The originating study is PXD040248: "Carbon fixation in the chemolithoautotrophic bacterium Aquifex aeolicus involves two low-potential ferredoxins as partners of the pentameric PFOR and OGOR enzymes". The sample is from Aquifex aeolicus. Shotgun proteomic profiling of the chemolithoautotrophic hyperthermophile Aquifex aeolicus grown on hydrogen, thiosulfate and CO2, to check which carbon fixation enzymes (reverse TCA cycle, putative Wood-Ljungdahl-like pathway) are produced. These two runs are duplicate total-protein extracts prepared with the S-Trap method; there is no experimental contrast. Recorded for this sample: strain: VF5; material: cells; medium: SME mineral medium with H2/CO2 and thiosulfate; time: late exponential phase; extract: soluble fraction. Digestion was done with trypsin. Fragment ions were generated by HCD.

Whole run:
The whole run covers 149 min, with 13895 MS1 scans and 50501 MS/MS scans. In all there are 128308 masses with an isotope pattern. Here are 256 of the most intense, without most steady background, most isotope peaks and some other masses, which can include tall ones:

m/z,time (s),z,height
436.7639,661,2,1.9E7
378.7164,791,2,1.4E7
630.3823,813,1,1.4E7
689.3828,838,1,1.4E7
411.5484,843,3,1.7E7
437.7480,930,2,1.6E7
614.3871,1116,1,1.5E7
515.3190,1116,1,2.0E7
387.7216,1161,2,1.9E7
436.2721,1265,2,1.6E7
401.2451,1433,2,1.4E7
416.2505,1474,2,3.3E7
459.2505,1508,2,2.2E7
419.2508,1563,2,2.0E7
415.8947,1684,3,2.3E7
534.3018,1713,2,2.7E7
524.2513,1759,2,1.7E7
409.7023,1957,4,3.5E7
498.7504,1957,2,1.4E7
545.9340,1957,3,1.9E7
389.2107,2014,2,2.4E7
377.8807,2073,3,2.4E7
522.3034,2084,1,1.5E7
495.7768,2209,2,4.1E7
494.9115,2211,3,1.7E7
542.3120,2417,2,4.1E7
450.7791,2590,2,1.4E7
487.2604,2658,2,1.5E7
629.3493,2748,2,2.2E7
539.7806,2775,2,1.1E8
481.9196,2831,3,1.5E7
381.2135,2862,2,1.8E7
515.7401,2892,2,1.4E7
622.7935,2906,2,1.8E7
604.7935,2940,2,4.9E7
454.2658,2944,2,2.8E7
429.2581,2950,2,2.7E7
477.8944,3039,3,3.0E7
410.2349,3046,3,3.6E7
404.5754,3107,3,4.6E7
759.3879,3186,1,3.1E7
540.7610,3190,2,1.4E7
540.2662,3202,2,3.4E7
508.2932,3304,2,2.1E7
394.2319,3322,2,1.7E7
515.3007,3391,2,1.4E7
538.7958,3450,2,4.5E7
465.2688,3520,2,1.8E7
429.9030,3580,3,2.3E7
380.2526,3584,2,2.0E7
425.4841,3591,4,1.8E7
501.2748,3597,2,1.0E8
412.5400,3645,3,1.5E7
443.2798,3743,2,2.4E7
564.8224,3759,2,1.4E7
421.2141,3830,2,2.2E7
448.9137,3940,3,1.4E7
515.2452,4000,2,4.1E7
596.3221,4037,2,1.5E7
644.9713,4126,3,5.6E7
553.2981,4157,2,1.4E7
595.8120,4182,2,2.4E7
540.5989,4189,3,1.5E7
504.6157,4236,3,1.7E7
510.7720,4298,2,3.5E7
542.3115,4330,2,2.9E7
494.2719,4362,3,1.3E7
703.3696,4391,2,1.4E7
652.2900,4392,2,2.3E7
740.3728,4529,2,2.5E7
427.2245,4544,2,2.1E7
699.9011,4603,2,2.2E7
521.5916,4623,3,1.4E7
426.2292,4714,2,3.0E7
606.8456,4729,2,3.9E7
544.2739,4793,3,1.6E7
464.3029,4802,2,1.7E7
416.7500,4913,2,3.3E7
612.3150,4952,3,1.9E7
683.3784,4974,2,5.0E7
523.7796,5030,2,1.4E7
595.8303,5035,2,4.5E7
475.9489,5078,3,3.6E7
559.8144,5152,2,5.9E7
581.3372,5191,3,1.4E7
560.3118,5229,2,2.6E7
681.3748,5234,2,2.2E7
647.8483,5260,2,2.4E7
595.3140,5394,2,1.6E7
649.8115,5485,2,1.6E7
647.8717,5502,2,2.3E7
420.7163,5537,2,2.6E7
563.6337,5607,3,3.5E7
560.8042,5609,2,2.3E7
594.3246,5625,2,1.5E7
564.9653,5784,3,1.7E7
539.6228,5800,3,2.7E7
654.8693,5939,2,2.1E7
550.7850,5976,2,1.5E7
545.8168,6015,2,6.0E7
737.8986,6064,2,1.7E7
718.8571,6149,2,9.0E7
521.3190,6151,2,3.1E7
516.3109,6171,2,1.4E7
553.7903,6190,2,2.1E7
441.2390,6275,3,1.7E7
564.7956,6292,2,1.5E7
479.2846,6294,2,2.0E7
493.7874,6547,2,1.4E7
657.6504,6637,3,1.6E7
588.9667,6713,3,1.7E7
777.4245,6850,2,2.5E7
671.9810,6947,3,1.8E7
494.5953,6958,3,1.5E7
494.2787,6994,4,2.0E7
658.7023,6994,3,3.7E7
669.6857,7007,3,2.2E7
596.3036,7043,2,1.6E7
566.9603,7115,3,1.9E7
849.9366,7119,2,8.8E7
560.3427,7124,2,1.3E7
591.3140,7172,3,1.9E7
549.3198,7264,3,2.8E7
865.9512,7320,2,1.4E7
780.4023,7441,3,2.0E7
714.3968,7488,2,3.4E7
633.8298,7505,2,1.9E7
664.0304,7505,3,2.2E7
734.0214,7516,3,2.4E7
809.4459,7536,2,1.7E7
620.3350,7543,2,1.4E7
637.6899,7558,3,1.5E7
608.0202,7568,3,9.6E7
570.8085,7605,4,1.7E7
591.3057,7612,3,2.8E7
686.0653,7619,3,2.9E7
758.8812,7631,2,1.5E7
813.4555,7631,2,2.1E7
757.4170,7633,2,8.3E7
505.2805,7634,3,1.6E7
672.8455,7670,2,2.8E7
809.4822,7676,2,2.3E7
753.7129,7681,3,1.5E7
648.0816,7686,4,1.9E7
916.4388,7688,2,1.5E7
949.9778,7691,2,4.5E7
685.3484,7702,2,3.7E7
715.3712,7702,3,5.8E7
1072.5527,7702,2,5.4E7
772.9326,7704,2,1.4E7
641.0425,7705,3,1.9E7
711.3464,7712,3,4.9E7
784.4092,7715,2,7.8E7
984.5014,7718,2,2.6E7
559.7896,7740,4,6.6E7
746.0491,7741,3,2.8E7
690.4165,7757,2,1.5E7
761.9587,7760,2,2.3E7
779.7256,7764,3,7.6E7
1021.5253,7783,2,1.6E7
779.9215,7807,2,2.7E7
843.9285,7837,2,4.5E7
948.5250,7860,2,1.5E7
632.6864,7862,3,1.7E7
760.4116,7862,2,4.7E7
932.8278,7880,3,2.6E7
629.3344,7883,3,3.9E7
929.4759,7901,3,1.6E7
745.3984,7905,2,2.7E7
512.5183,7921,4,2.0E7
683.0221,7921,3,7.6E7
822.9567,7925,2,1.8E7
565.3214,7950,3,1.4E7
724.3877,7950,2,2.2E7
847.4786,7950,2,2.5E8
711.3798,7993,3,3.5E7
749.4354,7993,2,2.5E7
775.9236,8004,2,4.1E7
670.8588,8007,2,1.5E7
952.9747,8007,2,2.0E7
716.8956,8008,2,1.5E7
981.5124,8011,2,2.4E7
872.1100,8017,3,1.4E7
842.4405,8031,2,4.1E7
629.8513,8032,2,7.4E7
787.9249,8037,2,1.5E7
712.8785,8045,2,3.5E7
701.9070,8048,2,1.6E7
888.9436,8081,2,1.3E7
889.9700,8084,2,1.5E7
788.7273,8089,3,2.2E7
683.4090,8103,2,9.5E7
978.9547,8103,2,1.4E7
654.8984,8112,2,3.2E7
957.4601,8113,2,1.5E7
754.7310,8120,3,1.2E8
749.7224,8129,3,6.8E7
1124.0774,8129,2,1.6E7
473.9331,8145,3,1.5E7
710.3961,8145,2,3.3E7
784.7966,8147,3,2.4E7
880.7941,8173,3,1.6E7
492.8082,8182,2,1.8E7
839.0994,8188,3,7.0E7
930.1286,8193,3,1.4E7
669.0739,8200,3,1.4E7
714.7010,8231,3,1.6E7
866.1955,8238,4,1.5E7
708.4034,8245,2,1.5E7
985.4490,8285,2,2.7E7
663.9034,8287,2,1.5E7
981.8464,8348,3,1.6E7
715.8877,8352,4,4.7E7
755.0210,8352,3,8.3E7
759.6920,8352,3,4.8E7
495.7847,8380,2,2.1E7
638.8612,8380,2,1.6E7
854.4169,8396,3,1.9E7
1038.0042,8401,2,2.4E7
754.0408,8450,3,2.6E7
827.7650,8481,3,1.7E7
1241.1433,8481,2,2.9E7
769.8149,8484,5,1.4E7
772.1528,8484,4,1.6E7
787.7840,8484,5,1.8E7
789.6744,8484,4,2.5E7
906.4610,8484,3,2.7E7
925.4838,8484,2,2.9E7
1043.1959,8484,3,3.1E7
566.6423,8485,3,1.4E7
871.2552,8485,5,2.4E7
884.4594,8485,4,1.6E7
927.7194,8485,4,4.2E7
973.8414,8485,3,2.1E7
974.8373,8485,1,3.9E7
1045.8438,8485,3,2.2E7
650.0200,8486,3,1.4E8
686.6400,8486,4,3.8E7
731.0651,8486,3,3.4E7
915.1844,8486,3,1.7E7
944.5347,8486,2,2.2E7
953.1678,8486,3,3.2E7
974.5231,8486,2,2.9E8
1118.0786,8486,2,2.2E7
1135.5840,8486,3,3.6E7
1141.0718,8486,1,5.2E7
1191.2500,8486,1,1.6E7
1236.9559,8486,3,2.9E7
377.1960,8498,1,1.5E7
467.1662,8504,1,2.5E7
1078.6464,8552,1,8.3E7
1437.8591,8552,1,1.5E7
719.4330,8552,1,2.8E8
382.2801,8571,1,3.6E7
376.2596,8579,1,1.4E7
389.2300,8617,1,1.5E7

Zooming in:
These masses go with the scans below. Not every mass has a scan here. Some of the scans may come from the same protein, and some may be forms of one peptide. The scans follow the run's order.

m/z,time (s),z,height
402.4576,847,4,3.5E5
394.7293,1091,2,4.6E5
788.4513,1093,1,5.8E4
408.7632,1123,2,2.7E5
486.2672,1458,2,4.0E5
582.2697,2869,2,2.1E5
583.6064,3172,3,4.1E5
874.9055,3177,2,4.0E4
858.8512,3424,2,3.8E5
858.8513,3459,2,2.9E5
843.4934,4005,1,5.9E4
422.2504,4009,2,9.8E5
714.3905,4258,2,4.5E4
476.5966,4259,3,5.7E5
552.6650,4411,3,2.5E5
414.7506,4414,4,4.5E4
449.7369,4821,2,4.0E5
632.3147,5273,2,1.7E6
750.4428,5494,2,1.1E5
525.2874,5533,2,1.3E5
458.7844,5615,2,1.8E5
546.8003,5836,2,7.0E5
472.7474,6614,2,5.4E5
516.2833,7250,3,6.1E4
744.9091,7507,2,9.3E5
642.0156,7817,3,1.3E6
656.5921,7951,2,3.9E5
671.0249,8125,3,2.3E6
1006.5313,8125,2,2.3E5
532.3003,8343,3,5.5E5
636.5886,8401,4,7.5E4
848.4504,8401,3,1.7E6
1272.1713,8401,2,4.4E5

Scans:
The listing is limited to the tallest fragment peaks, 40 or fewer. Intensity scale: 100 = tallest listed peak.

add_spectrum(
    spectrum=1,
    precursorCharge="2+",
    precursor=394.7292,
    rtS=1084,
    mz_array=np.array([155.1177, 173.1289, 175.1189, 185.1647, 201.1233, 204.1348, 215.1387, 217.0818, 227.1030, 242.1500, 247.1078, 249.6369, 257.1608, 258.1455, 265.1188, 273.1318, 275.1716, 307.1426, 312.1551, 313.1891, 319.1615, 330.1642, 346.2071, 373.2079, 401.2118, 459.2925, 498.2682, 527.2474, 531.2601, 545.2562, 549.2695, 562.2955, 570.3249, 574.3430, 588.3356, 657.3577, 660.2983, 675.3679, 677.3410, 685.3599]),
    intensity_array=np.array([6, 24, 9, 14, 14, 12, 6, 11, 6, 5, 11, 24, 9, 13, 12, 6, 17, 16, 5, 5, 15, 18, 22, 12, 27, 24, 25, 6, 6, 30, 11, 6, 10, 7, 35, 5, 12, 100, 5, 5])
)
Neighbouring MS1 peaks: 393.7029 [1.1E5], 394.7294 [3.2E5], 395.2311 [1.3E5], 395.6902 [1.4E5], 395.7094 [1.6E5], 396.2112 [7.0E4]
Putative peptide: LSELAQK 99%
Protein: Reverse gyrase 2 (rgy2, O67226)
Ion assignments:
a2	173.1289
b2	201.1233
SE internal	217.0818
y2-H2O	257.1608
y2-NH3	258.1455
y2	275.1716
b3-H2O	312.1551
LAQ internal	313.1891
b3	330.1642
y3	346.2071
y4	459.2925
y5-H2O	570.3249
y5	588.3356
y6-H2O	657.3577
y6	675.3679

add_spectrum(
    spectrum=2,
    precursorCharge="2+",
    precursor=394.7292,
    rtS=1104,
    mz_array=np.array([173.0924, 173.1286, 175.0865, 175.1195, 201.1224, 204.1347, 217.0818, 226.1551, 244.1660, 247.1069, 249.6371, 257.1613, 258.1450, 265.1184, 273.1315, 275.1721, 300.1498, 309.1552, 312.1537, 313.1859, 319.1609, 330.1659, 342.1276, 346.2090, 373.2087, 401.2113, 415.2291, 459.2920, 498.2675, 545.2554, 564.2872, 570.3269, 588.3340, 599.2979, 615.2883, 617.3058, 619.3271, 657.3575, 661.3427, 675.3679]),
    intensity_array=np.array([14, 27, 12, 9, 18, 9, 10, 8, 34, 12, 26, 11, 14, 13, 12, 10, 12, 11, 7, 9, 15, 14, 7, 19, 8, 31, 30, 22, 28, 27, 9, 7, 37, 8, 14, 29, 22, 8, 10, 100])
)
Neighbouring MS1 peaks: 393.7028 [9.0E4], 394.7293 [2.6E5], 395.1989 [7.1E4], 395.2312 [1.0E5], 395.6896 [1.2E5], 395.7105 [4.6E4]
Same precursor as scan 1 and at about the same time. Shared peaks include scan 1's b2, b3, y2, y3, y4, y5 and y6.
Putative peptide: LSELAQK 98%
Protein: Reverse gyrase 2 (rgy2, O67226)
Ion assignments:
a2	173.1286
b2	201.1224
y2-H2O	257.1613
y2-NH3	258.1450
y2	275.1721
b3-H2O	312.1537
LAQ internal	313.1859
b3	330.1659
y3	346.2090
y4	459.2920
y5-H2O	570.3269
y5	588.3340
y6-H2O	657.3575
y6	675.3679

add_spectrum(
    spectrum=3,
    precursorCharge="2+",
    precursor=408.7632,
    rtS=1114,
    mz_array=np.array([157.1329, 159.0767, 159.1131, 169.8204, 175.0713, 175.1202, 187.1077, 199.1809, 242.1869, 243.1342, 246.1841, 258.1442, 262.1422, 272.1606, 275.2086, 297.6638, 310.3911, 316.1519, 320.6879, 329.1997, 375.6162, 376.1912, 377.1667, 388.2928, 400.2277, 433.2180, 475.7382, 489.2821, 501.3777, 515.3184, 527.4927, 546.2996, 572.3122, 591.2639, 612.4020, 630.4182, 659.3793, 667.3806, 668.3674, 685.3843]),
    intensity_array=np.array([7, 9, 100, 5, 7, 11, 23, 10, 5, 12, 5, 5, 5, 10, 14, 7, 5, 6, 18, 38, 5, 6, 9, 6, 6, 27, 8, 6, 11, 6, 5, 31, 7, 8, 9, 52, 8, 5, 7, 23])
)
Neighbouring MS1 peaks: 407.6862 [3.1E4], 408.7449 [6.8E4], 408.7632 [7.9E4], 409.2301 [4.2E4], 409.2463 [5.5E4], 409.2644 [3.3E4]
Putative peptide: SVELIKK 95%
Protein: Reverse gyrase 2 (rgy2, O67226)
Ion assignments:
a2	159.1131
b2	187.1077
IK internal	242.1869
EL internal	243.1342
y2	275.2086
b3	316.1519
y3	388.2928
y4	501.3777
y5	630.4182

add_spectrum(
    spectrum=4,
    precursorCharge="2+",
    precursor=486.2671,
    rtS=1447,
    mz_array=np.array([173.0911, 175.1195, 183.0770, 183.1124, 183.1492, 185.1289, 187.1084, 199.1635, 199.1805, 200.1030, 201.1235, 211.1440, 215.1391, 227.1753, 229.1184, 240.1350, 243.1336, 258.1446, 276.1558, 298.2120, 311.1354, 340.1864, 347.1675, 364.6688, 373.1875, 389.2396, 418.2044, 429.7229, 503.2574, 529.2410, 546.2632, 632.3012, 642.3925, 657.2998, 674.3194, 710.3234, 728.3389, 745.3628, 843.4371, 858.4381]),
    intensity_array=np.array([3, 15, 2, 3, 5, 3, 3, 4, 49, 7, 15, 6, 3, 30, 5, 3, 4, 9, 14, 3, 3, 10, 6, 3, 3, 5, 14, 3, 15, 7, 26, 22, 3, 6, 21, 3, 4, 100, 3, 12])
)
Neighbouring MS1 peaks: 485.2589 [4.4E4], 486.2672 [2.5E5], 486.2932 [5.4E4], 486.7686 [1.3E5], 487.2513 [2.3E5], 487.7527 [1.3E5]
Putative peptide: LLAQQAGDR 99%
Protein: Reverse gyrase 2 (rgy2, O67226)
Ion assignments:
y1	175.1195
LA internal	185.1289
a2	199.1805
AQ internal	200.1030
b2	227.1753
b3	298.2120
y3	347.1675
y7-NH3^2+	364.6688
y7^2+	373.1875
y4	418.2044
y8^2+	429.7229
y5-NH3	529.2410
y5	546.2632
y6-NH3	657.2998
y6	674.3194
y7-NH3	728.3389
y7	745.3628
y8	858.4381

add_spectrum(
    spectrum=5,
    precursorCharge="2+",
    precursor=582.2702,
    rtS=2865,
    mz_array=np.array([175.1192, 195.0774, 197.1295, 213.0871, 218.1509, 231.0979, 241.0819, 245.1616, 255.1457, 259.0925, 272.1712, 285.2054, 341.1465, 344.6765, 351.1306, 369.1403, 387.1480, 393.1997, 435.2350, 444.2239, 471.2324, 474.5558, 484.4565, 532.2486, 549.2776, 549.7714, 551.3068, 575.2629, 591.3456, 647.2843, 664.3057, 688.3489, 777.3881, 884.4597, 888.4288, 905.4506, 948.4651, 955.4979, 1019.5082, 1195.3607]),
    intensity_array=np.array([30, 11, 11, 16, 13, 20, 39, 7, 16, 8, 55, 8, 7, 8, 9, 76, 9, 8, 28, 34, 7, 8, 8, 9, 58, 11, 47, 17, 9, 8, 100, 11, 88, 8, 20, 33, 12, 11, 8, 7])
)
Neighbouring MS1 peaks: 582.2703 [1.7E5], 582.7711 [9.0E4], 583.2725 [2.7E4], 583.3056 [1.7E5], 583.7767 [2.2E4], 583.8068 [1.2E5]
Putative peptide: EEQLDNYPR 99%
Protein: Reverse gyrase 2 (rgy2, O67226)
Ion assignments:
y1	175.1192
a2	231.0979
b2-H2O	241.0819
y2-NH3	255.1457
b2	259.0925
y2	272.1712
b3-H2O	369.1403
b3	387.1480
y3	435.2350
y7-H2O^2+	444.2239
y4-NH3	532.2486
y4	549.2776
y5-NH3	647.2843
y5	664.3057
y6	777.3881
y7-NH3	888.4288
y7	905.4506

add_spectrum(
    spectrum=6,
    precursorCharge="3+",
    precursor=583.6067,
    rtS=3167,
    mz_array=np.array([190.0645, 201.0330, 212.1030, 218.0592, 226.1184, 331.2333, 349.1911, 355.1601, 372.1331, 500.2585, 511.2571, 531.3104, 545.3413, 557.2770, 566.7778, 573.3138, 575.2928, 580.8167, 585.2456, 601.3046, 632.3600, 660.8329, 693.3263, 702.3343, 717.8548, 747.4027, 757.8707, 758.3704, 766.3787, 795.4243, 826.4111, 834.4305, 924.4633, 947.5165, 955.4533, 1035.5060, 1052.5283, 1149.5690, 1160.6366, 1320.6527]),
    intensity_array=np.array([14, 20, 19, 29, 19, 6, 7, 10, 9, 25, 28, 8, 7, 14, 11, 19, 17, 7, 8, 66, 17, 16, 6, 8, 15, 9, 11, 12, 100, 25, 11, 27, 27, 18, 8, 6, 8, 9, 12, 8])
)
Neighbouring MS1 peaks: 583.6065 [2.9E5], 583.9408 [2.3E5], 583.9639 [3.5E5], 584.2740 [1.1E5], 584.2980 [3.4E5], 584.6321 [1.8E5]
Putative peptide: GC[+57.0215]PNC[+57.0215]GGVISSDRLEK 99%
Protein: Reverse gyrase 2 (rgy2, O67226)
Ion assignments:
a2	190.0645
b2	218.0592
C[+57.0215]PN internal	372.1331
y14^3+	511.2571
y4	545.3413
y11^2+	580.8167
PNC[+57.0215]GGV internal	585.2456
y12^2+	660.8329
y13^2+	717.8548
y6	747.4027
y14-NH3^2+	757.8707
y14-NH3^2+ isotope	758.3704
y14^2+	766.3787
y7	834.4305
y8	947.5165
y11	1160.6366
y12	1320.6527
Probably mixed in: RQSQTPQEYTAEAIK (3+, m/z 583.96): y3 331.2333, b4 500.2585, y5 531.3104, b5 601.3046, y6 632.3600, y7 795.4243, y8 924.4633, b8 955.4533, y9 1052.5283

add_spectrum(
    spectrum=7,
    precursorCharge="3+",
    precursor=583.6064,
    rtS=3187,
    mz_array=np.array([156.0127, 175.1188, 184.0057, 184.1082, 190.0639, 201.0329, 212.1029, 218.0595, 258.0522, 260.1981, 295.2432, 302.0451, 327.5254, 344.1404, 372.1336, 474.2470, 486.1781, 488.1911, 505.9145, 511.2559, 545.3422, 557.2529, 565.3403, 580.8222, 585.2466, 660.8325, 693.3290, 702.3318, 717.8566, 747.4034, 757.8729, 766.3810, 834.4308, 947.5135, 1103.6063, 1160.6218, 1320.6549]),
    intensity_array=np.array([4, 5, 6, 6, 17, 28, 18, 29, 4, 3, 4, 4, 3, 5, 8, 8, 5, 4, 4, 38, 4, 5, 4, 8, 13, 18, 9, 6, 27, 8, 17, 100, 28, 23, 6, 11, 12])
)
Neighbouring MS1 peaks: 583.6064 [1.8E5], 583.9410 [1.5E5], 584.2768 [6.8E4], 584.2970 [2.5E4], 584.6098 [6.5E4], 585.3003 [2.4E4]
The same precursor as scan 6 and at about the same time. Shared peaks include that scan's y8, y11, y11^2+, y12, y12^2+, y13^2+, y14^2+ and y14^3+.
Putative peptide: GC[+57.0215]PNC[+57.0215]GGVISSDRLEK 99%
Protein: Reverse gyrase 2 (rgy2, O67226)
Ion assignments:
PN-CO internal	184.1082
a2	190.0639
PN internal	212.1029
b2	218.0595
C[+57.0215]PN internal	372.1336
PNC[+57.0215]GG internal	486.1781
y14^3+	511.2559
y4	545.3422
y11^2+	580.8222
PNC[+57.0215]GGV internal	585.2466
y12^2+	660.8325
y13^2+	717.8566
y6	747.4034
y14-NH3^2+	757.8729
y14^2+	766.3810
y7	834.4308
y8	947.5135
y10	1103.6063
y11	1160.6218
y12	1320.6549

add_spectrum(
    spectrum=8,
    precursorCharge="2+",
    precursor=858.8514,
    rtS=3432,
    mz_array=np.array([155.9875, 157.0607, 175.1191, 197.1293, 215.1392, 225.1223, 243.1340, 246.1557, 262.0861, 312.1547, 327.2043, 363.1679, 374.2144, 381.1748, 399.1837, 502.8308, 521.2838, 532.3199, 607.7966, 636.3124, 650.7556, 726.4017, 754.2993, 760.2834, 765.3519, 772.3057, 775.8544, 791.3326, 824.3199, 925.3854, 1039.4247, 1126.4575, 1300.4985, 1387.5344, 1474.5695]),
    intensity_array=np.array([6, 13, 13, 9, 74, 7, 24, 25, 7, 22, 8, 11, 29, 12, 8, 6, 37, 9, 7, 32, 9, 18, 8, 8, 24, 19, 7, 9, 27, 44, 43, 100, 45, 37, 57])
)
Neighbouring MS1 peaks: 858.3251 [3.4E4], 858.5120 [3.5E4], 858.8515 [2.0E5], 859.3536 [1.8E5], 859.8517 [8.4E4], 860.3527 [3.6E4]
Putative peptide: EISSC[+71.0371]SNC[+57.0215]EDFQAR 90%
Protein: Serine--tRNA ligase (serS, O66647)
Ion assignments:
y1	175.1191
a2	215.1392
b2-H2O	225.1223
b2	243.1340
y2	246.1557
SC[+71.0371] internal	262.0861
b3-H2O	312.1547
y3	374.2144
b4-H2O	399.1837
y4	521.2838
y5	636.3124
y10^2+	650.7556
y6	765.3519
y7	925.3854
y8	1039.4247
y9	1126.4575
y10	1300.4985
y11	1387.5344
y12	1474.5695

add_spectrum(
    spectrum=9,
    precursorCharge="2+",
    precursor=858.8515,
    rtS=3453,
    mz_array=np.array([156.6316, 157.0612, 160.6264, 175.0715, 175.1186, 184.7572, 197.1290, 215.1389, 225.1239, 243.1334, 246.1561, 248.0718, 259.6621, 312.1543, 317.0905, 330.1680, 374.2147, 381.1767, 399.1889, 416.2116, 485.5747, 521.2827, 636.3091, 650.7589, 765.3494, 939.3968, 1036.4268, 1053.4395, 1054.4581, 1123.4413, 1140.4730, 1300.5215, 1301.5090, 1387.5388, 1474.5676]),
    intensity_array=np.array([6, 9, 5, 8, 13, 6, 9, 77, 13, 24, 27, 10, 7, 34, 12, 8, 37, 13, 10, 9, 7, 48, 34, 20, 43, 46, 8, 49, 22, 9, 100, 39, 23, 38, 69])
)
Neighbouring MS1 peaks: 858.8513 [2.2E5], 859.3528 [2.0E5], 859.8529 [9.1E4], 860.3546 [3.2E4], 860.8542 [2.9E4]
The same precursor as scan 8 and at about the same time. A modification may sit on another residue here, which would move the fragments between the two sites. The peaks in common include scan 8's y2, y3, y4, y5, y6, y10^2+, y11 and y12.
Putative peptide: EISSC[+57.0215]SNC[+71.0371]EDFQAR 90%
Protein: Serine--tRNA ligase (serS, O66647)
Ion assignments:
SS-H2O internal	157.0612
SS internal	175.0715
y1	175.1186
a2	215.1389
b2-H2O	225.1239
b2	243.1334
y2	246.1561
SC[+57.0215] internal	248.0718
b3-H2O	312.1543
b3	330.1680
y3	374.2147
b4-H2O	399.1889
y4	521.2827
y5	636.3091
y10^2+	650.7589
y6	765.3494
y7	939.3968
y8	1053.4395
y9-NH3	1123.4413
y9	1140.4730
y11	1387.5388
y12	1474.5676

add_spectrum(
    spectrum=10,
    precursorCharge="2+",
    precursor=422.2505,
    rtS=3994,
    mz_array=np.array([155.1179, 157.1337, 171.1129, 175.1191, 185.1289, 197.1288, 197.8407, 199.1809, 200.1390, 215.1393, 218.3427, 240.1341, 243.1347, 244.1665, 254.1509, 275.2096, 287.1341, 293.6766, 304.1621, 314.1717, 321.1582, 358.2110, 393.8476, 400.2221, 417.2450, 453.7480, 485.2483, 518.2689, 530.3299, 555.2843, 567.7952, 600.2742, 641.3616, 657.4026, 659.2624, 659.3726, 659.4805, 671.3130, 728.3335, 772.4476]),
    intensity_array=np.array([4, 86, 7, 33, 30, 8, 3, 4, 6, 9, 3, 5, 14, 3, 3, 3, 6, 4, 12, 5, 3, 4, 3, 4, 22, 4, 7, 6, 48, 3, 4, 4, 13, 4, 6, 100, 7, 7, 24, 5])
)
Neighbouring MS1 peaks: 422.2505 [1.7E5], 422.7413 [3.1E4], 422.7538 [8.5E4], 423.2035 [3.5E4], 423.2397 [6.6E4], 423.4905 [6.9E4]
Putative peptide: ALELIER 99%
Protein: Reverse gyrase 2 (rgy2, O67226)
Ion assignments:
a2	157.1337
y1	175.1191
b2	185.1289
LE-CO internal	215.1393
LE internal	243.1347
y2-NH3	287.1341
y2	304.1621
b3	314.1717
y3-NH3	400.2221
y3	417.2450
y4	530.3299
y5-H2O	641.3616
y5	659.3726

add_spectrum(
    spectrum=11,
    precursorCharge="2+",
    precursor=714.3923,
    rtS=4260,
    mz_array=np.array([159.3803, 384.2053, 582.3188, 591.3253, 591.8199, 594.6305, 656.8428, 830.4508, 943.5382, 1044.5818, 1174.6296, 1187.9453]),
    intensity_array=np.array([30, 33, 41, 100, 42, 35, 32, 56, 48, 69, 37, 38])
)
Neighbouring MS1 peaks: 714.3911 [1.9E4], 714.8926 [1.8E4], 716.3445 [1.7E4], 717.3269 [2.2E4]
Putative peptide: FVHTLNGSGLAVGR 90%
Protein: Serine--tRNA ligase (serS, O66647)
Ion assignments:
b3	384.2053
y12-H2O^2+	582.3188
y12^2+	591.3253
y9	830.4508
y10	943.5382
y11	1044.5818

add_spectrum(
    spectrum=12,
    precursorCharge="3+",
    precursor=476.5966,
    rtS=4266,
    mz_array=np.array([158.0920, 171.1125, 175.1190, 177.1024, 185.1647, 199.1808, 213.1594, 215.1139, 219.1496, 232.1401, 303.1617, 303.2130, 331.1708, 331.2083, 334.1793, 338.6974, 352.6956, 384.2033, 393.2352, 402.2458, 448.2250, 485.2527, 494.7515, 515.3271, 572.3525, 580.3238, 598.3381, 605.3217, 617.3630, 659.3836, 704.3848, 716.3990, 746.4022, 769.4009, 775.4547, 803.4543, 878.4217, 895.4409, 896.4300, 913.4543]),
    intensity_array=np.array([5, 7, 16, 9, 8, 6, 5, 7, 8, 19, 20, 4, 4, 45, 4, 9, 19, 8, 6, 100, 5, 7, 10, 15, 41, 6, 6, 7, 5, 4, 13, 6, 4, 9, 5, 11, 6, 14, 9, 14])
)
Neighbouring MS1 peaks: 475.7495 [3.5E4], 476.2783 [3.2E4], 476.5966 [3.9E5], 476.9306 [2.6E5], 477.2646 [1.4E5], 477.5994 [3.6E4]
Putative peptide: FVHTLNGSGLAVGR 99%
Protein: Serine--tRNA ligase (serS, O66647)
Ion assignments:
y1-NH3	158.0920
GL internal	171.1125
y1	175.1190
y2-NH3	215.1139
a2	219.1496
y2	232.1401
y3	331.2083
b3	384.2033
y4	402.2458
b9-H2O^2+	448.2250
b4	485.2527
y5	515.3271
y6	572.3525
b5-H2O	580.3238
b5	598.3381
y7	659.3836
y8	716.3990
b7	769.4009
b9-H2O	895.4409
b9-NH3	896.4300
b9	913.4543

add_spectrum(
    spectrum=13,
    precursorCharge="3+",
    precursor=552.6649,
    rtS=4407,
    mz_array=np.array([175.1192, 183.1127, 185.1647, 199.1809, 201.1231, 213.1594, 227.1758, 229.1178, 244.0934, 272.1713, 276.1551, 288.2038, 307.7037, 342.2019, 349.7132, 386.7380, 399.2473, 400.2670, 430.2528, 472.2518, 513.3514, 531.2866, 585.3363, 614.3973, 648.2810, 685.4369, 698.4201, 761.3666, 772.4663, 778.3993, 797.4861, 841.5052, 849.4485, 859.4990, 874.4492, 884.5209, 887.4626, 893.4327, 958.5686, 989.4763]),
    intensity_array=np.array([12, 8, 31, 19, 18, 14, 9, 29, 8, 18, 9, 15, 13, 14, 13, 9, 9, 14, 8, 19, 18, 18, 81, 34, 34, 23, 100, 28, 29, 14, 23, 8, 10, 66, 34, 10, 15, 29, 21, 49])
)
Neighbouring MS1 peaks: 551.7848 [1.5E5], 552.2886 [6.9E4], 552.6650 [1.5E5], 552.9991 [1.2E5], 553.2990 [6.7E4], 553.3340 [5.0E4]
Putative peptide: RDTVLIVSSATLKPR 99%
Protein: Reverse gyrase 2 (rgy2, O67226)
Ion assignments:
y1	175.1192
TV-H2O internal	183.1127
VL-CO internal	185.1647
LI-CO internal	199.1809
TV internal	201.1231
VL internal	213.1594
LI internal	227.1758
y2	272.1713
y5^2+	307.7037
b6^2+	349.7132
y7^2+	386.7380
b7^2+	399.2473
y3	400.2670
y8^2+	430.2528
b4	472.2518
y4	513.3514
b5	585.3363
y5	614.3973
y6	685.4369
b6	698.4201
y7	772.4663
b7	797.4861
y8	859.4990
b8	884.5209
y9	958.5686
Probably mixed in: IDLLNEEEK (2+, m/z 551.78): b2 229.1178, y2 276.1551, b3 342.2019, y5 648.2810, y6 761.3666, y7 874.4492, y8 989.4763

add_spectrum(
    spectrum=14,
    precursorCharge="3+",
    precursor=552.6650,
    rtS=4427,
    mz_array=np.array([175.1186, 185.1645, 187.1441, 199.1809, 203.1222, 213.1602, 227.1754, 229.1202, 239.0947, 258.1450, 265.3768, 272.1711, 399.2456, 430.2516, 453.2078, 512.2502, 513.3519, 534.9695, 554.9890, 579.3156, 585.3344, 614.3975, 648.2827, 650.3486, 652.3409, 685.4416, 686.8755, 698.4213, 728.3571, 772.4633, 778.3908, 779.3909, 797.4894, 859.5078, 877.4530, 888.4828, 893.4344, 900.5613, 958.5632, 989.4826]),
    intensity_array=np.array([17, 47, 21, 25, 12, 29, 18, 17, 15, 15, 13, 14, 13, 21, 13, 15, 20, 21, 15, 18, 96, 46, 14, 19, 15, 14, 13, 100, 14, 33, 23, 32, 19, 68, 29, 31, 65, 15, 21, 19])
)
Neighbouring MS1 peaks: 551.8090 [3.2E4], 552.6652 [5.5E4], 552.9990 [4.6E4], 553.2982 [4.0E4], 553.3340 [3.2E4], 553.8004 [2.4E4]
The same precursor as scan 13 and at about the same time. The peaks in common include that scan's y2, y4, y5, y6, y7, y8, y8^2+ and y9.
Putative peptide: RDTVLIVSSATLKPR 99%
Protein: Reverse gyrase 2 (rgy2, O67226)
Ion assignments:
y1	175.1186
VL-CO internal	185.1645
LI-CO internal	199.1809
VL internal	213.1602
LI internal	227.1754
y2	272.1711
b7^2+	399.2456
y8^2+	430.2516
y4	513.3519
b5	585.3344
y5	614.3975
y6	685.4416
b6	698.4213
y7	772.4633
b7	797.4894
y8	859.5078
y9	958.5632

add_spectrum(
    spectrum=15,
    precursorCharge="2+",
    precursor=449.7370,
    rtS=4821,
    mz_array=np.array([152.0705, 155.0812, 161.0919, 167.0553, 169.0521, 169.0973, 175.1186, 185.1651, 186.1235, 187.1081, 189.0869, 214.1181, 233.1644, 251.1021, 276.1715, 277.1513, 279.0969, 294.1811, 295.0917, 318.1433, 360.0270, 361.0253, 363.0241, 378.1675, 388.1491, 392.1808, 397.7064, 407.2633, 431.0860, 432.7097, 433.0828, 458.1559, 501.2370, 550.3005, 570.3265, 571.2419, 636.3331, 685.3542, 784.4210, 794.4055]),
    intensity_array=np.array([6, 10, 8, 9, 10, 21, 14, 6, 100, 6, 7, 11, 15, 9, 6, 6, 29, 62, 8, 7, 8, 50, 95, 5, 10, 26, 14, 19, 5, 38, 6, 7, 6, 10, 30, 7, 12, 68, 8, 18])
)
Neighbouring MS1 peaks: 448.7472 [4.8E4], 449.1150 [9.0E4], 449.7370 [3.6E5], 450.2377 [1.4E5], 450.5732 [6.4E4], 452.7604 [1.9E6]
Putative peptide: NVDYLFK 99%
Protein: Reverse gyrase 2 (rgy2, O67226)
Ion assignments:
a2	186.1235
b2	214.1181
y2-H2O	276.1715
y2-NH3	277.1513
y2	294.1811
VDY internal	378.1675
DYL internal	392.1808
y3	407.2633
y4	570.3265
y5	685.3542
y6	784.4210

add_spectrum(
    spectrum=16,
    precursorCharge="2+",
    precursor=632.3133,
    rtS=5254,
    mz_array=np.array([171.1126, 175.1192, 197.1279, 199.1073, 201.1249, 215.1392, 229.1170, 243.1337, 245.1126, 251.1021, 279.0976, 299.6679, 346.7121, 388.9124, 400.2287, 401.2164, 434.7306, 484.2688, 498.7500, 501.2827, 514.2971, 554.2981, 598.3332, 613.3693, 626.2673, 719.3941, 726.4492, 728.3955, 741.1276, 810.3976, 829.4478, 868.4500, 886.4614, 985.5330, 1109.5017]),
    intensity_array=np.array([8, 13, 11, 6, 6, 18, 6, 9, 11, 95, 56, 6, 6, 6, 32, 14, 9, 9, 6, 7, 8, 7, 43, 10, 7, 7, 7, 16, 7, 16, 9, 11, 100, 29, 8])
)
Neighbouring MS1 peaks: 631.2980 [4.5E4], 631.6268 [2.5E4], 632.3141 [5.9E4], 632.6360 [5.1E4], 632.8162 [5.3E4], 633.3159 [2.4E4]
Putative peptide: DYVGTDVIRPE 99%
Protein: Serine--tRNA ligase (serS, O66647)
Ion assignments:
y2	245.1126
a2	251.1021
b2	279.0976
y3	401.2164
y8-H2O^2+	434.7306
y9-H2O^2+	484.2688
y4	514.2971
y5	613.3693
y6	728.3955
y7	829.4478
y8-H2O	868.4500
y8	886.4614
y9	985.5330

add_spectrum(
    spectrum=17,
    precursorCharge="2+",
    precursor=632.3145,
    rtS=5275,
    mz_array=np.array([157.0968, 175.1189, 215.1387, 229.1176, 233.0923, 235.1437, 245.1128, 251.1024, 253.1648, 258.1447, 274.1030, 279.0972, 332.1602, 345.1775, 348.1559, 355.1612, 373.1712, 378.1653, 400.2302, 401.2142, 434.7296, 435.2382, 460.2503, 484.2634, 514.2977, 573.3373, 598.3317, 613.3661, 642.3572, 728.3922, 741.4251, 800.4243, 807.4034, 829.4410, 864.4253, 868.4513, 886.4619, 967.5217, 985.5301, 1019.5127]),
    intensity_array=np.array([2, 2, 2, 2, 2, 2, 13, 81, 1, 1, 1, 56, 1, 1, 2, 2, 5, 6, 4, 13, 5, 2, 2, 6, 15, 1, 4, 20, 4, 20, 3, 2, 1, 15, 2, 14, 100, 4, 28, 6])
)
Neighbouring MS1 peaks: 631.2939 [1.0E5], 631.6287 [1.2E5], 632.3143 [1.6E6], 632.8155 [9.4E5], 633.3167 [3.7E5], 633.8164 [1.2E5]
Same precursor as scan 16 and at about the same time. The peaks in common include scan 16's y2, y3, y4, y5, y6, y7, y8 and y9.
Putative peptide: DYVGTDVIRPE 99%
Protein: Serine--tRNA ligase (serS, O66647)
Ion assignments:
VG internal	157.0968
y2	245.1128
a2	251.1024
VGT internal	258.1447
GTD internal	274.1030
b2	279.0972
VGTD internal	373.1712
b3	378.1653
y3	401.2142
y8-H2O^2+	434.7296
y9-H2O^2+	484.2634
y4	514.2977
y5	613.3661
y6	728.3922
y7	829.4410
y8-H2O	868.4513
y8	886.4619
y9-H2O	967.5217
y9	985.5301
b9	1019.5127

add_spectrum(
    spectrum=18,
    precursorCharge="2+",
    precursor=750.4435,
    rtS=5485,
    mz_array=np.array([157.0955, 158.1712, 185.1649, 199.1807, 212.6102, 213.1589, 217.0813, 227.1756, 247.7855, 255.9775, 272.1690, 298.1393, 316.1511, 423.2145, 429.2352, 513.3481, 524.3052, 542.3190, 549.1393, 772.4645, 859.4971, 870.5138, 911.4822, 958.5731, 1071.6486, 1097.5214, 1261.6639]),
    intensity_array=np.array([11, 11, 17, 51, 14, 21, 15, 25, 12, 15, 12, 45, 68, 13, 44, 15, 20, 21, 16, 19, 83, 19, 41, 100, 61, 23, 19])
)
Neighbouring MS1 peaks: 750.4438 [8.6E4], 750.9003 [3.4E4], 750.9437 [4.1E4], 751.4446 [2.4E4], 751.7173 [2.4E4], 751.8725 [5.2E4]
Compared with scan 13, the neutral mass is about 156.10 Da lighter. The peaks in common include scan 13's y2, y4, y7, y8 and y9. Shifted by that mass: that scan's b4 to 316.1511 (b3 here), b5 to 429.2352 (b4 here), b6 to 542.3190 (b5 here).
Putative peptide: DTVLIVSSATLKPR 99%
Protein: Reverse gyrase 2 (rgy2, O67226)
Ion assignments:
VL-CO internal	185.1649
LI-CO internal	199.1807
VL internal	213.1589
b2	217.0813
LI internal	227.1756
y2	272.1690
b3-H2O	298.1393
b3	316.1511
b4	429.2352
y4	513.3481
b5-H2O	524.3052
b5	542.3190
y7	772.4645
y8	859.4971
y9	958.5731
y10	1071.6486

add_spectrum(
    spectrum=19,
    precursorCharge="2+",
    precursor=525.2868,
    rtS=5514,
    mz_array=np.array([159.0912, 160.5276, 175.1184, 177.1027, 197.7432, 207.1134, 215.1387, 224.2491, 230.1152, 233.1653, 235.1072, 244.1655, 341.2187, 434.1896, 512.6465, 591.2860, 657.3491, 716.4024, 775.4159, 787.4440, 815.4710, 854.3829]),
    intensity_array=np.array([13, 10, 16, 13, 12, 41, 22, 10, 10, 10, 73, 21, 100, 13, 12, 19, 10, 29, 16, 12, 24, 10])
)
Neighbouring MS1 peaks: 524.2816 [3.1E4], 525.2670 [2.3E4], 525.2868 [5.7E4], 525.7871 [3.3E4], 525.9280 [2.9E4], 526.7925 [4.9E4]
Putative peptide: YAVFLDPPK 99%
Protein: Reverse gyrase 2 (rgy2, O67226)
Ion assignments:
a2	207.1134
b2	235.1072
y2	244.1655
y3	341.2187
y6	716.4024
y7	815.4710

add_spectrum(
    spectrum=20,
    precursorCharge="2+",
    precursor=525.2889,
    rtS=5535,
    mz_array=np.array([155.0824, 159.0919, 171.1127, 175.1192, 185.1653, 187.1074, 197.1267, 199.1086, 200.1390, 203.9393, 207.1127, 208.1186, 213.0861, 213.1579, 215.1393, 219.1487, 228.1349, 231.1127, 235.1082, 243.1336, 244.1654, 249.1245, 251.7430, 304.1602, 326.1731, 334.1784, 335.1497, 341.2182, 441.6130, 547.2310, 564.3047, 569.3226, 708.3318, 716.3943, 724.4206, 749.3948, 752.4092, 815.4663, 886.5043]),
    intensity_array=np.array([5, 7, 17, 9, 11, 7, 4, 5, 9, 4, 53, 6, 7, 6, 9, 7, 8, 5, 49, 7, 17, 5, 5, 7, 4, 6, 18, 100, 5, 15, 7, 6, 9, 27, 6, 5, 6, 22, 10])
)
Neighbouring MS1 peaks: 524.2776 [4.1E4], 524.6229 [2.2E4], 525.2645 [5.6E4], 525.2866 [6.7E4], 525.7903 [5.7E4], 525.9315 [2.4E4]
Same precursor as scan 19 and at about the same time. The peaks in common include that scan's b2, y2, y3, y6 and y7.
Putative peptide: YAVFLDPPK 99%
Protein: Reverse gyrase 2 (rgy2, O67226)
Ion assignments:
AV internal	171.1127
a2	207.1127
a2 isotope	208.1186
DP internal	213.0861
b2	235.1082
y2	244.1654
LDP internal	326.1731
b3	334.1784
y3	341.2182
y5	569.3226
y6	716.3943
y7	815.4663
y8	886.5043

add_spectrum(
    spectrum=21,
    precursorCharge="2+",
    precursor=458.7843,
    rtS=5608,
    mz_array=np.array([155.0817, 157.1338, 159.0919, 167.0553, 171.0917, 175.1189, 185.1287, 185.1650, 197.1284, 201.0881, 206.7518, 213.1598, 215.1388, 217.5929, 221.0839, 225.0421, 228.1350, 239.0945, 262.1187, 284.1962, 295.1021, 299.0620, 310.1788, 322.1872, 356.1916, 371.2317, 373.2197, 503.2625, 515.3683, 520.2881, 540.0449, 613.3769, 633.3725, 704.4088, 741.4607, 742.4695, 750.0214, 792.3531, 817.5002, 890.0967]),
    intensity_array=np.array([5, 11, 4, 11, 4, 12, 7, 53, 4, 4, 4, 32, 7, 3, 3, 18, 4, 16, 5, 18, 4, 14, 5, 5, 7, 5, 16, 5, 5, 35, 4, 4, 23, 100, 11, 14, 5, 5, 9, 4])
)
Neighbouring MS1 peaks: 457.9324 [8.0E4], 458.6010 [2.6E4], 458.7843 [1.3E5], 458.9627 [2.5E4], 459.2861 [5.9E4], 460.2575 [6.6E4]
Putative peptide: VLAIFPTR 99%
Protein: Reverse gyrase 2 (rgy2, O67226)
Ion assignments:
LA-CO internal	157.1338
y1	175.1189
LA internal	185.1287
a2	185.1650
b2	213.1598
b3	284.1962
y3-NH3	356.1916
y3	373.2197
y4-NH3	503.2625
y4	520.2881
y5	633.3725
y6	704.4088
y7	817.5002

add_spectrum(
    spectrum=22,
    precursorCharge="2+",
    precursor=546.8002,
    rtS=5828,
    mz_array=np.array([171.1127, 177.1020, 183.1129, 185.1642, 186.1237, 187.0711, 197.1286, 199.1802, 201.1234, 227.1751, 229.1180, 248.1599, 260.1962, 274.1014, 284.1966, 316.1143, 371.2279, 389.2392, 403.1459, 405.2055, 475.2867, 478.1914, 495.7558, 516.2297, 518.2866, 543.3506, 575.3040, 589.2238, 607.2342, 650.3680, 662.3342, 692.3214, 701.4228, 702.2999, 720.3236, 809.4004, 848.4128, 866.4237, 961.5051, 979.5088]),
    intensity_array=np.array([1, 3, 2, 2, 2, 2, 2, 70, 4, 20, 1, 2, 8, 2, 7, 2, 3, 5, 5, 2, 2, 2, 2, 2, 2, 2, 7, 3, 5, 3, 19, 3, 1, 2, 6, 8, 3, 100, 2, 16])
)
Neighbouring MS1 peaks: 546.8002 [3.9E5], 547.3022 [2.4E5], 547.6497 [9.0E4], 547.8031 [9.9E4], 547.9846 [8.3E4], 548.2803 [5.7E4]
Putative peptide: LLGFSGEEIK 99%
Protein: Reverse gyrase 2 (rgy2, O67226)
Ion assignments:
LG internal	171.1127
GE internal	187.0711
a2	199.1802
b2	227.1751
y2	260.1962
SGE internal	274.1014
b3	284.1966
GEE internal	316.1143
y3-H2O	371.2279
y3	389.2392
SGEE internal	403.1459
y7^2+	405.2055
y4	518.2866
y5	575.3040
y6	662.3342
y7	809.4004
y8-H2O	848.4128
y8	866.4237
y9-H2O	961.5051
y9	979.5088

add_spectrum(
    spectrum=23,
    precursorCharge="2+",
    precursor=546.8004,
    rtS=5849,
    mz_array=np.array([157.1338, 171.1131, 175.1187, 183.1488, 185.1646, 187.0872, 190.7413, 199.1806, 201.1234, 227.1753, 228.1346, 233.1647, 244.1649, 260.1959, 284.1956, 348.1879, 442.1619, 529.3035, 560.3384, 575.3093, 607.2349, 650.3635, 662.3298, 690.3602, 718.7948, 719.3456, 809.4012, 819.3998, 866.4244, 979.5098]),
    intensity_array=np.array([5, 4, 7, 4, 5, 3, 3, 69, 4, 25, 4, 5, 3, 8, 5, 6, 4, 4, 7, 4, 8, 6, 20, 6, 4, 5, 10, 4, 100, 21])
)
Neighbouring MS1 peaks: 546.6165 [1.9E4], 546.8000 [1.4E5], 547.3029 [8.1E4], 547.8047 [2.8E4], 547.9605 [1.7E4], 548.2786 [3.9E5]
The same precursor as scan 22 and at about the same time. Recurring here: scan 22's b2, b3, y2, y6, y7, y8 and y9.
Putative peptide: LLGFSGEEIK 99%
Protein: Reverse gyrase 2 (rgy2, O67226)
Ion assignments:
LG internal	171.1131
a2	199.1806
b2	227.1753
y2	260.1959
b3	284.1956
b6	575.3093
y6	662.3298
y7	809.4012
y8	866.4244
y9	979.5098

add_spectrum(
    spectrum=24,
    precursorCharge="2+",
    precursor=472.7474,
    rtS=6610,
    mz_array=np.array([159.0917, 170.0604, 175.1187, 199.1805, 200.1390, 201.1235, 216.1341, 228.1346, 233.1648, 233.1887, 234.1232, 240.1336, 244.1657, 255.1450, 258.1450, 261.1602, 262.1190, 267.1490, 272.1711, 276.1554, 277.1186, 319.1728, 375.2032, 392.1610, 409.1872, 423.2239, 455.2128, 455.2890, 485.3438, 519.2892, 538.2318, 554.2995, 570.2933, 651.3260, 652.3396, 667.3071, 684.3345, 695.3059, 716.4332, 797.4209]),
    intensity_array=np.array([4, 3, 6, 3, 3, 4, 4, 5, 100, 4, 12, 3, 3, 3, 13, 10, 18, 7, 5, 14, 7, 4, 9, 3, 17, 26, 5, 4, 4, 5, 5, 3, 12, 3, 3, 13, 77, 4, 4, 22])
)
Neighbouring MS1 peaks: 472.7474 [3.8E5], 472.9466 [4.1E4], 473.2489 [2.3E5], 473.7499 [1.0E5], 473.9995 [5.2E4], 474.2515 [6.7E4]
Putative peptide: FINFFEK 99%
Protein: Reverse gyrase 2 (rgy2, O67226)
Ion assignments:
IN-CO internal	200.1390
IN internal	228.1346
a2	233.1648
NF-CO internal	234.1232
y2-H2O	258.1450
b2	261.1602
NF internal	262.1190
y2	276.1554
FE internal	277.1186
b3	375.2032
NFF internal	409.1872
y3	423.2239
NFFE internal	538.2318
y4	570.2933
b5-H2O	651.3260
y5-NH3	667.3071
y5	684.3345
y6	797.4209

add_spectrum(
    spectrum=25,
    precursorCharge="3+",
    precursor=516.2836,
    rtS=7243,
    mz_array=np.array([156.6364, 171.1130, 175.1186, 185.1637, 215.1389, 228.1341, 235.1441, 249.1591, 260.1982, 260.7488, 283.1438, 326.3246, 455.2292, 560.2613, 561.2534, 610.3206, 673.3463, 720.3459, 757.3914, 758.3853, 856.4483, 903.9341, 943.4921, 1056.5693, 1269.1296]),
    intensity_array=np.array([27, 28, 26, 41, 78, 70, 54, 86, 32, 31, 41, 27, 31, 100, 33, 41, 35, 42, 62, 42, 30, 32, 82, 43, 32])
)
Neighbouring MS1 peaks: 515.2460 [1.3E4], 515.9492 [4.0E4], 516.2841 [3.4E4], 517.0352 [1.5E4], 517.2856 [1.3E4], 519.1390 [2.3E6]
Putative peptide: GGLVYLSVFYGKDK via the M+1 peak 90%
Protein: Reverse gyrase 2 (rgy2, O67226)
Ion assignments:
b3	228.1341
y5	610.3206
y6	757.3914
y7	856.4483
y8	943.4921
y9	1056.5693

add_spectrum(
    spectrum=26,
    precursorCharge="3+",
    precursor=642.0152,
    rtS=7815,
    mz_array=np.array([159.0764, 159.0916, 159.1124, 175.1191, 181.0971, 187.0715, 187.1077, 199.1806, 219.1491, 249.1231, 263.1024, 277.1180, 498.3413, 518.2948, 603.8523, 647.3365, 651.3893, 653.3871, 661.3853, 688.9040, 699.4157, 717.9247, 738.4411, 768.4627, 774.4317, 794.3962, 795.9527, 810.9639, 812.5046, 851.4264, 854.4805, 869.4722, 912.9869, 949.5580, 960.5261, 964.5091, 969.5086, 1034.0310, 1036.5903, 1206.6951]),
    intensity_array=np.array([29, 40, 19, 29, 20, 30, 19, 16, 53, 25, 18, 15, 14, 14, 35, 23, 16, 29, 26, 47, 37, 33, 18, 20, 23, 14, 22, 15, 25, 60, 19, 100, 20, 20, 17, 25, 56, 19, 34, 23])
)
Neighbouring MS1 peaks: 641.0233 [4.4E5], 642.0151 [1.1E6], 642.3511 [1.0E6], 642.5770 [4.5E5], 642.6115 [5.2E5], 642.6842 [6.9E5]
Putative peptide: GEFDVAVGISHITNPLVR 99%
Protein: Reverse gyrase 2 (rgy2, O67226)
Ion assignments:
a2	159.0764
y1	175.1191
b2	187.0715
EF-CO internal	249.1231
FD internal	263.1024
EF internal	277.1180
y11^2+	603.8523
y12^2+	653.3871
y13^2+	688.9040
y6	699.4157
y14^2+	738.4411
y15^2+	795.9527
y7	812.5046
y8	949.5580
y9	1036.5903
y11	1206.6951

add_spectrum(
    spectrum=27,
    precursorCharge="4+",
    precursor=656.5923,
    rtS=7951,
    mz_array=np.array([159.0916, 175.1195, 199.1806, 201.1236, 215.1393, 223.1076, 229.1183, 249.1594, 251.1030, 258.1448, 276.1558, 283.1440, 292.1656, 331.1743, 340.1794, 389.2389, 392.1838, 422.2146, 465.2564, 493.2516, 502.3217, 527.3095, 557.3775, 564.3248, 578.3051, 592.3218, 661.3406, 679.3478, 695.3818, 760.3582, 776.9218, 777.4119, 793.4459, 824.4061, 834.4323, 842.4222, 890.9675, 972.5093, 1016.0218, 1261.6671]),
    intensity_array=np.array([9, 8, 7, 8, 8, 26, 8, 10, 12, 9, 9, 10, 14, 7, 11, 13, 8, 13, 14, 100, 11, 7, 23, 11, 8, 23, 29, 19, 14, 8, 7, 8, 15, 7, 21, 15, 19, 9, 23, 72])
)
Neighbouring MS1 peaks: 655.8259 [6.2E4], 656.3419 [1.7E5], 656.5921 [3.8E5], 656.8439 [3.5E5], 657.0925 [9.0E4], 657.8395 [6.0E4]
Putative peptide: HGINAVSYLDYKPEELYQILEK via the M+1 peak 99%
Protein: Reverse gyrase 2 (rgy2, O67226)
Ion assignments:
LD-CO internal	201.1236
SY-CO internal	223.1076
LD internal	229.1183
SY internal	251.1030
y2-H2O	258.1448
y2	276.1558
YK internal	292.1656
b7-H2O^2+	331.1743
b7^2+	340.1794
y3	389.2389
YLD internal	392.1838
b4	422.2146
a5	465.2564
b5	493.2516
y4	502.3217
a6	564.3248
b6	592.3218
b7-H2O	661.3406
b7	679.3478
y11^2+	695.3818
y12^2+	776.9218
y6	793.4459
b8-H2O	824.4061
y13^2+	834.4323
b8	842.4222
y14^2+	890.9675
y15^2+	972.5093
y16^2+	1016.0218
y10	1261.6671

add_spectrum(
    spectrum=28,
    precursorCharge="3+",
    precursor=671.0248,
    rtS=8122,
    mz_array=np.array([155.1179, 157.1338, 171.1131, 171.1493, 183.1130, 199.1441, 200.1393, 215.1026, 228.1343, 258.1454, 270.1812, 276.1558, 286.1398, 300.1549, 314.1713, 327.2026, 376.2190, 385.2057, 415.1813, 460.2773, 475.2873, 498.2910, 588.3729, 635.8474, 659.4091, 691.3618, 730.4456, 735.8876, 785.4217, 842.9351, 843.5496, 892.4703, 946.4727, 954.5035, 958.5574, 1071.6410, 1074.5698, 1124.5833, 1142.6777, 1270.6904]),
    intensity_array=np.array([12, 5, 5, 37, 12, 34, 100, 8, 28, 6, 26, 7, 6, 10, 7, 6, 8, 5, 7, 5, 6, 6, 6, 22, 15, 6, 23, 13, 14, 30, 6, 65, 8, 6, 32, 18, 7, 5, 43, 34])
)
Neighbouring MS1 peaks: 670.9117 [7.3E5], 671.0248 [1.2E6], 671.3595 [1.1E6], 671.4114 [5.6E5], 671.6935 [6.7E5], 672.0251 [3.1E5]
Putative peptide: NIVDVAEPVKDLEEALEK 99%
Protein: Reverse gyrase 2 (rgy2, O67226)
Ion assignments:
VA internal	171.1131
a2	200.1393
VD internal	215.1026
b2	228.1343
y2-H2O	258.1454
y2	276.1558
DVA internal	286.1398
VAE internal	300.1549
VDV internal	314.1713
b3	327.2026
VDVA internal	385.2057
DVAE internal	415.1813
y4	460.2773
y11^2+	635.8474
y12-H2O^2+	691.3618
y13^2+	735.8876
y14^2+	785.4217
y15^2+	842.9351
y16^2+	892.4703
y8	946.4727
y9	1074.5698
y11	1270.6904
Probably mixed in: VVALDLAALVAGTK (2+, m/z 670.91): b2 199.1441, b3 270.1812, y4 376.2190, y5 475.2873, b5 498.2910, y6 588.3729, y7 659.4091, y8 730.4456, y10 958.5574, y11 1071.6410, y12 1142.6777

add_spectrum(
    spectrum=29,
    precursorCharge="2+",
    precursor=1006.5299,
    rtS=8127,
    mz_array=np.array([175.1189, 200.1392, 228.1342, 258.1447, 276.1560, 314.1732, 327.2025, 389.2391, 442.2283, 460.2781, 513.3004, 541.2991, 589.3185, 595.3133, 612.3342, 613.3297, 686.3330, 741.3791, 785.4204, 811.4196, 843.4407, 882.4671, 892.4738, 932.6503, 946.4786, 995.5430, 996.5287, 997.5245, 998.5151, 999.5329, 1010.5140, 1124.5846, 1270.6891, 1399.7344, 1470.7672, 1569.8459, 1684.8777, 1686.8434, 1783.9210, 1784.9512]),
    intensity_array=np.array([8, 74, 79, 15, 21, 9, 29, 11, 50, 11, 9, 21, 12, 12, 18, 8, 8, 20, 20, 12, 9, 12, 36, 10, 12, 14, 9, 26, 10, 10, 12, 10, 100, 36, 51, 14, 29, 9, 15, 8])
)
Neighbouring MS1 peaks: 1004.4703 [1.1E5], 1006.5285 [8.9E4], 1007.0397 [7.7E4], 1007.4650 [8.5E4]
Putative peptide: NIVDVAEPVKDLEEALEK via the M+1 peak 99%
Protein: Reverse gyrase 2 (rgy2, O67226)
Ion assignments:
a2	200.1392
b2	228.1342
y2-H2O	258.1447
y2	276.1560
VDV internal	314.1732
b3	327.2025
y3	389.2391
b4	442.2283
y4	460.2781
a5	513.3004
b5	541.2991
y5	589.3185
b6-NH3	595.3133
b6	612.3342
b7	741.3791
y14^2+	785.4204
y16^2+	892.4738
y8	946.4786
precursor-NH3^2+	997.5245
y11	1270.6891
y12	1399.7344
y13	1470.7672
y14	1569.8459
y15	1684.8777
y16	1783.9210

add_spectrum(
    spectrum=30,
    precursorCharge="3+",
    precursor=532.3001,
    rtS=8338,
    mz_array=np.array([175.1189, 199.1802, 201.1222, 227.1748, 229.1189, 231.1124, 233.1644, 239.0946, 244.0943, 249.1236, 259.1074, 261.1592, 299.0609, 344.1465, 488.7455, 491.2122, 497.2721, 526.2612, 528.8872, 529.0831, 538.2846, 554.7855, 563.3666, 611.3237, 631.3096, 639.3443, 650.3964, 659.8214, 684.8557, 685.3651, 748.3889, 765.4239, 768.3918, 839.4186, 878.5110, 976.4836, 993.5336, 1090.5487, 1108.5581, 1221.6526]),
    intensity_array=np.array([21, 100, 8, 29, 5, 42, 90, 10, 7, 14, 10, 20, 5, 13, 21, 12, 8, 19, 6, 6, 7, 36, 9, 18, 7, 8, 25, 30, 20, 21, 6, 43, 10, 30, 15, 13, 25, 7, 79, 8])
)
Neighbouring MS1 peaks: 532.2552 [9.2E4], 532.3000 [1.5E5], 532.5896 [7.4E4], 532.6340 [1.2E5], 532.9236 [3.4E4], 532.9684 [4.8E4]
Putative peptide: LIFIDDIDSFLKR 99%
Protein: Reverse gyrase 2 (rgy2, O67226)
Ion assignments:
y1	175.1189
a2	199.1802
ID-CO internal	201.1222
b2	227.1748
ID internal	229.1189
IF-CO internal	233.1644
IF internal	261.1592
IDD internal	344.1465
FIDD internal	491.2122
y8^2+	497.2721
y9^2+	554.7855
y4	563.3666
y10^2+	611.3237
y5	650.3964
y11^2+	684.8557
y6-NH3	748.3889
y6	765.4239
y7	878.5110
y8	993.5336
y9-H2O	1090.5487
y9	1108.5581
y10	1221.6526
Probably mixed in: EFGGEVHAEISYTR (3+, m/z 532.26): y4 526.2612, y5 639.3443, y6 768.3918, y7 839.4186, y8 976.4836

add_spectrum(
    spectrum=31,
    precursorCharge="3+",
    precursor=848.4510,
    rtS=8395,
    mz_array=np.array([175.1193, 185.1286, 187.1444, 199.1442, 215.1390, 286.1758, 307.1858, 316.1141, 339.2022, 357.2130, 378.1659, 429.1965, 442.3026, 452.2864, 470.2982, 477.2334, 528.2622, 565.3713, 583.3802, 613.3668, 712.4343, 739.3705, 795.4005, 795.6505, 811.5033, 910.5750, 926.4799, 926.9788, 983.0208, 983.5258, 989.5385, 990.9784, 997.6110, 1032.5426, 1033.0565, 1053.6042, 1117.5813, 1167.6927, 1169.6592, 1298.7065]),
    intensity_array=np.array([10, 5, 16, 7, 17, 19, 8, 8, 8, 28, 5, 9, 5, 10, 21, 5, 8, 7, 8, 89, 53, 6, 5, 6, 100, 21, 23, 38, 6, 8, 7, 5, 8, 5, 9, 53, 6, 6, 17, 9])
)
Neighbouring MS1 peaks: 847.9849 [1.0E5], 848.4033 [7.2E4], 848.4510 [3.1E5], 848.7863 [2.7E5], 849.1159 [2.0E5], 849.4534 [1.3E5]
Putative peptide: TLAAILENYQQEDGSVVVPEVLR 99%
Protein: Serine--tRNA ligase (serS, O66647)
Ion assignments:
y1	175.1193
LA internal	185.1286
a2	187.1444
VV internal	199.1442
b2	215.1390
b3	286.1758
y5^2+	307.1858
b4-H2O	339.2022
b4	357.2130
a5	442.3026
b5-H2O	452.2864
b5	470.2982
b6-H2O	565.3713
b6	583.3802
y5	613.3668
b7	712.4343
y7	811.5033
y8	910.5750
b9	989.5385
y9	997.6110
b10	1117.5813
y11	1169.6592
y12	1298.7065

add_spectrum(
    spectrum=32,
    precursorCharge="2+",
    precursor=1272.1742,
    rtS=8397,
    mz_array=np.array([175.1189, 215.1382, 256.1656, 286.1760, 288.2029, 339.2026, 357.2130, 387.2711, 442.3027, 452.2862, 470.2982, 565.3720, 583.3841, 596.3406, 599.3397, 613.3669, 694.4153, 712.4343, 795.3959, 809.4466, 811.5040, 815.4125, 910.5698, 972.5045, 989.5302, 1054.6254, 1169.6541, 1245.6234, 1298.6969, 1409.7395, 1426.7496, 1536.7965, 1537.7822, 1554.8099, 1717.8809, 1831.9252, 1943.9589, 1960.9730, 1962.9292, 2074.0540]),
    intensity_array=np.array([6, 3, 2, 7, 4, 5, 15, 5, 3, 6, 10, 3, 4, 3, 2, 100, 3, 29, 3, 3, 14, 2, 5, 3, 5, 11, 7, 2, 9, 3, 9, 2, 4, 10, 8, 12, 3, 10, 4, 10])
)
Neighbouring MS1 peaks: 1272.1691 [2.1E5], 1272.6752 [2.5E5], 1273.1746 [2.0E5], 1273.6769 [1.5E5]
The same neutral mass as scan 31, in a different charge state and at about the same time. The peaks in common include that scan's b6, b9, y1, y5, y7, y8, y11 and y12.
Putative peptide: TLAAILENYQQEDGSVVVPEVLR 99%
Protein: Serine--tRNA ligase (serS, O66647)
Ion assignments:
y1	175.1189
b2	215.1382
LAA internal	256.1656
b3	286.1760
y2	288.2029
b4-H2O	339.2026
b4	357.2130
y3	387.2711
a5	442.3027
b5-H2O	452.2862
b5	470.2982
b6-H2O	565.3720
b6	583.3841
y5-NH3	596.3406
y5	613.3669
b7-H2O	694.4153
b8-NH3	809.4466
y7	811.5040
y8	910.5698
b9-NH3	972.5045
b9	989.5302
y10	1054.6254
y11	1169.6541
y12	1298.6969
y13-NH3	1409.7395
y13	1426.7496
y14-H2O	1536.7965
y14-NH3	1537.7822
y14	1554.8099
y15	1717.8809
y17	1960.9730
y18	2074.0540

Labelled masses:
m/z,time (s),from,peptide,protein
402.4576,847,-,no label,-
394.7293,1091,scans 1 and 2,LSELAQK,rgy2
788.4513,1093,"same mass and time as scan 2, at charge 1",LSELAQK,rgy2
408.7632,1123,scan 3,SVELIKK,rgy2
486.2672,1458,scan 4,LLAQQAGDR,rgy2
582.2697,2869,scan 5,EEQLDNYPR,rgy2
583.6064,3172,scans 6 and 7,GC[+57.0215]PNC[+57.0215]GGVISSDRLEK,rgy2
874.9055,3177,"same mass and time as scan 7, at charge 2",GC[+57.0215]PNC[+57.0215]GGVISSDRLEK,rgy2
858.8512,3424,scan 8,EISSC[+71.0371]SNC[+57.0215]EDFQAR,serS
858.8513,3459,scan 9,EISSC[+57.0215]SNC[+71.0371]EDFQAR,serS
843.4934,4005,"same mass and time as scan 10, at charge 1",ALELIER,rgy2
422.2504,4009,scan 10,ALELIER,rgy2
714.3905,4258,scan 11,FVHTLNGSGLAVGR,serS
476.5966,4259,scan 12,FVHTLNGSGLAVGR,serS
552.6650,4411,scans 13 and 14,RDTVLIVSSATLKPR,rgy2
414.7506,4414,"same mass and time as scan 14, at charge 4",RDTVLIVSSATLKPR,rgy2
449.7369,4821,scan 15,NVDYLFK,rgy2
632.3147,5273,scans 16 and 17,DYVGTDVIRPE,serS
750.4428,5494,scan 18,DTVLIVSSATLKPR,rgy2
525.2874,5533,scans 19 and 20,YAVFLDPPK,rgy2
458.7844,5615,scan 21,VLAIFPTR,rgy2
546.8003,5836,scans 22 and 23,LLGFSGEEIK,rgy2
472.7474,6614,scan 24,FINFFEK,rgy2
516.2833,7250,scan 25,GGLVYLSVFYGKDK via the M+1 peak,rgy2
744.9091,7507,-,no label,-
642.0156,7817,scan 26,GEFDVAVGISHITNPLVR,rgy2
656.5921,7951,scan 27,HGINAVSYLDYKPEELYQILEK via the M+1 peak,rgy2
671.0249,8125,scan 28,NIVDVAEPVKDLEEALEK,rgy2
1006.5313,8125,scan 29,NIVDVAEPVKDLEEALEK via the M+1 peak,rgy2
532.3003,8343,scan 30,LIFIDDIDSFLKR,rgy2
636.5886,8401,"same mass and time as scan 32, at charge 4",TLAAILENYQQEDGSVVVPEVLR,serS
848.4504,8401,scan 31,TLAAILENYQQEDGSVVVPEVLR,serS
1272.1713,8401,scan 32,TLAAILENYQQEDGSVVVPEVLR,serS

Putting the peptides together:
- Scans 1, 2, 3, 4, 5, 6, 7, 10, 13, 14, 15, 18, 19, 20, 21, 22, 23, 24, 25, 26, 27, 28, 29 and 30: 18 peptides of Reverse gyrase 2 (rgy2, O67226). These scans cover residues 2-24, 66-72, 120-143, 192-204, 207-223, 246-260, 284-308, 312-325, 336-375, 385-393 and 441-449 of its 1159 residues.
- Scans 8, 9, 11, 12, 16, 17, 31 and 32: 4 peptides of Serine--tRNA ligase (serS, O66647). These scans cover residues 349-362 and 378-425 of its 425 residues.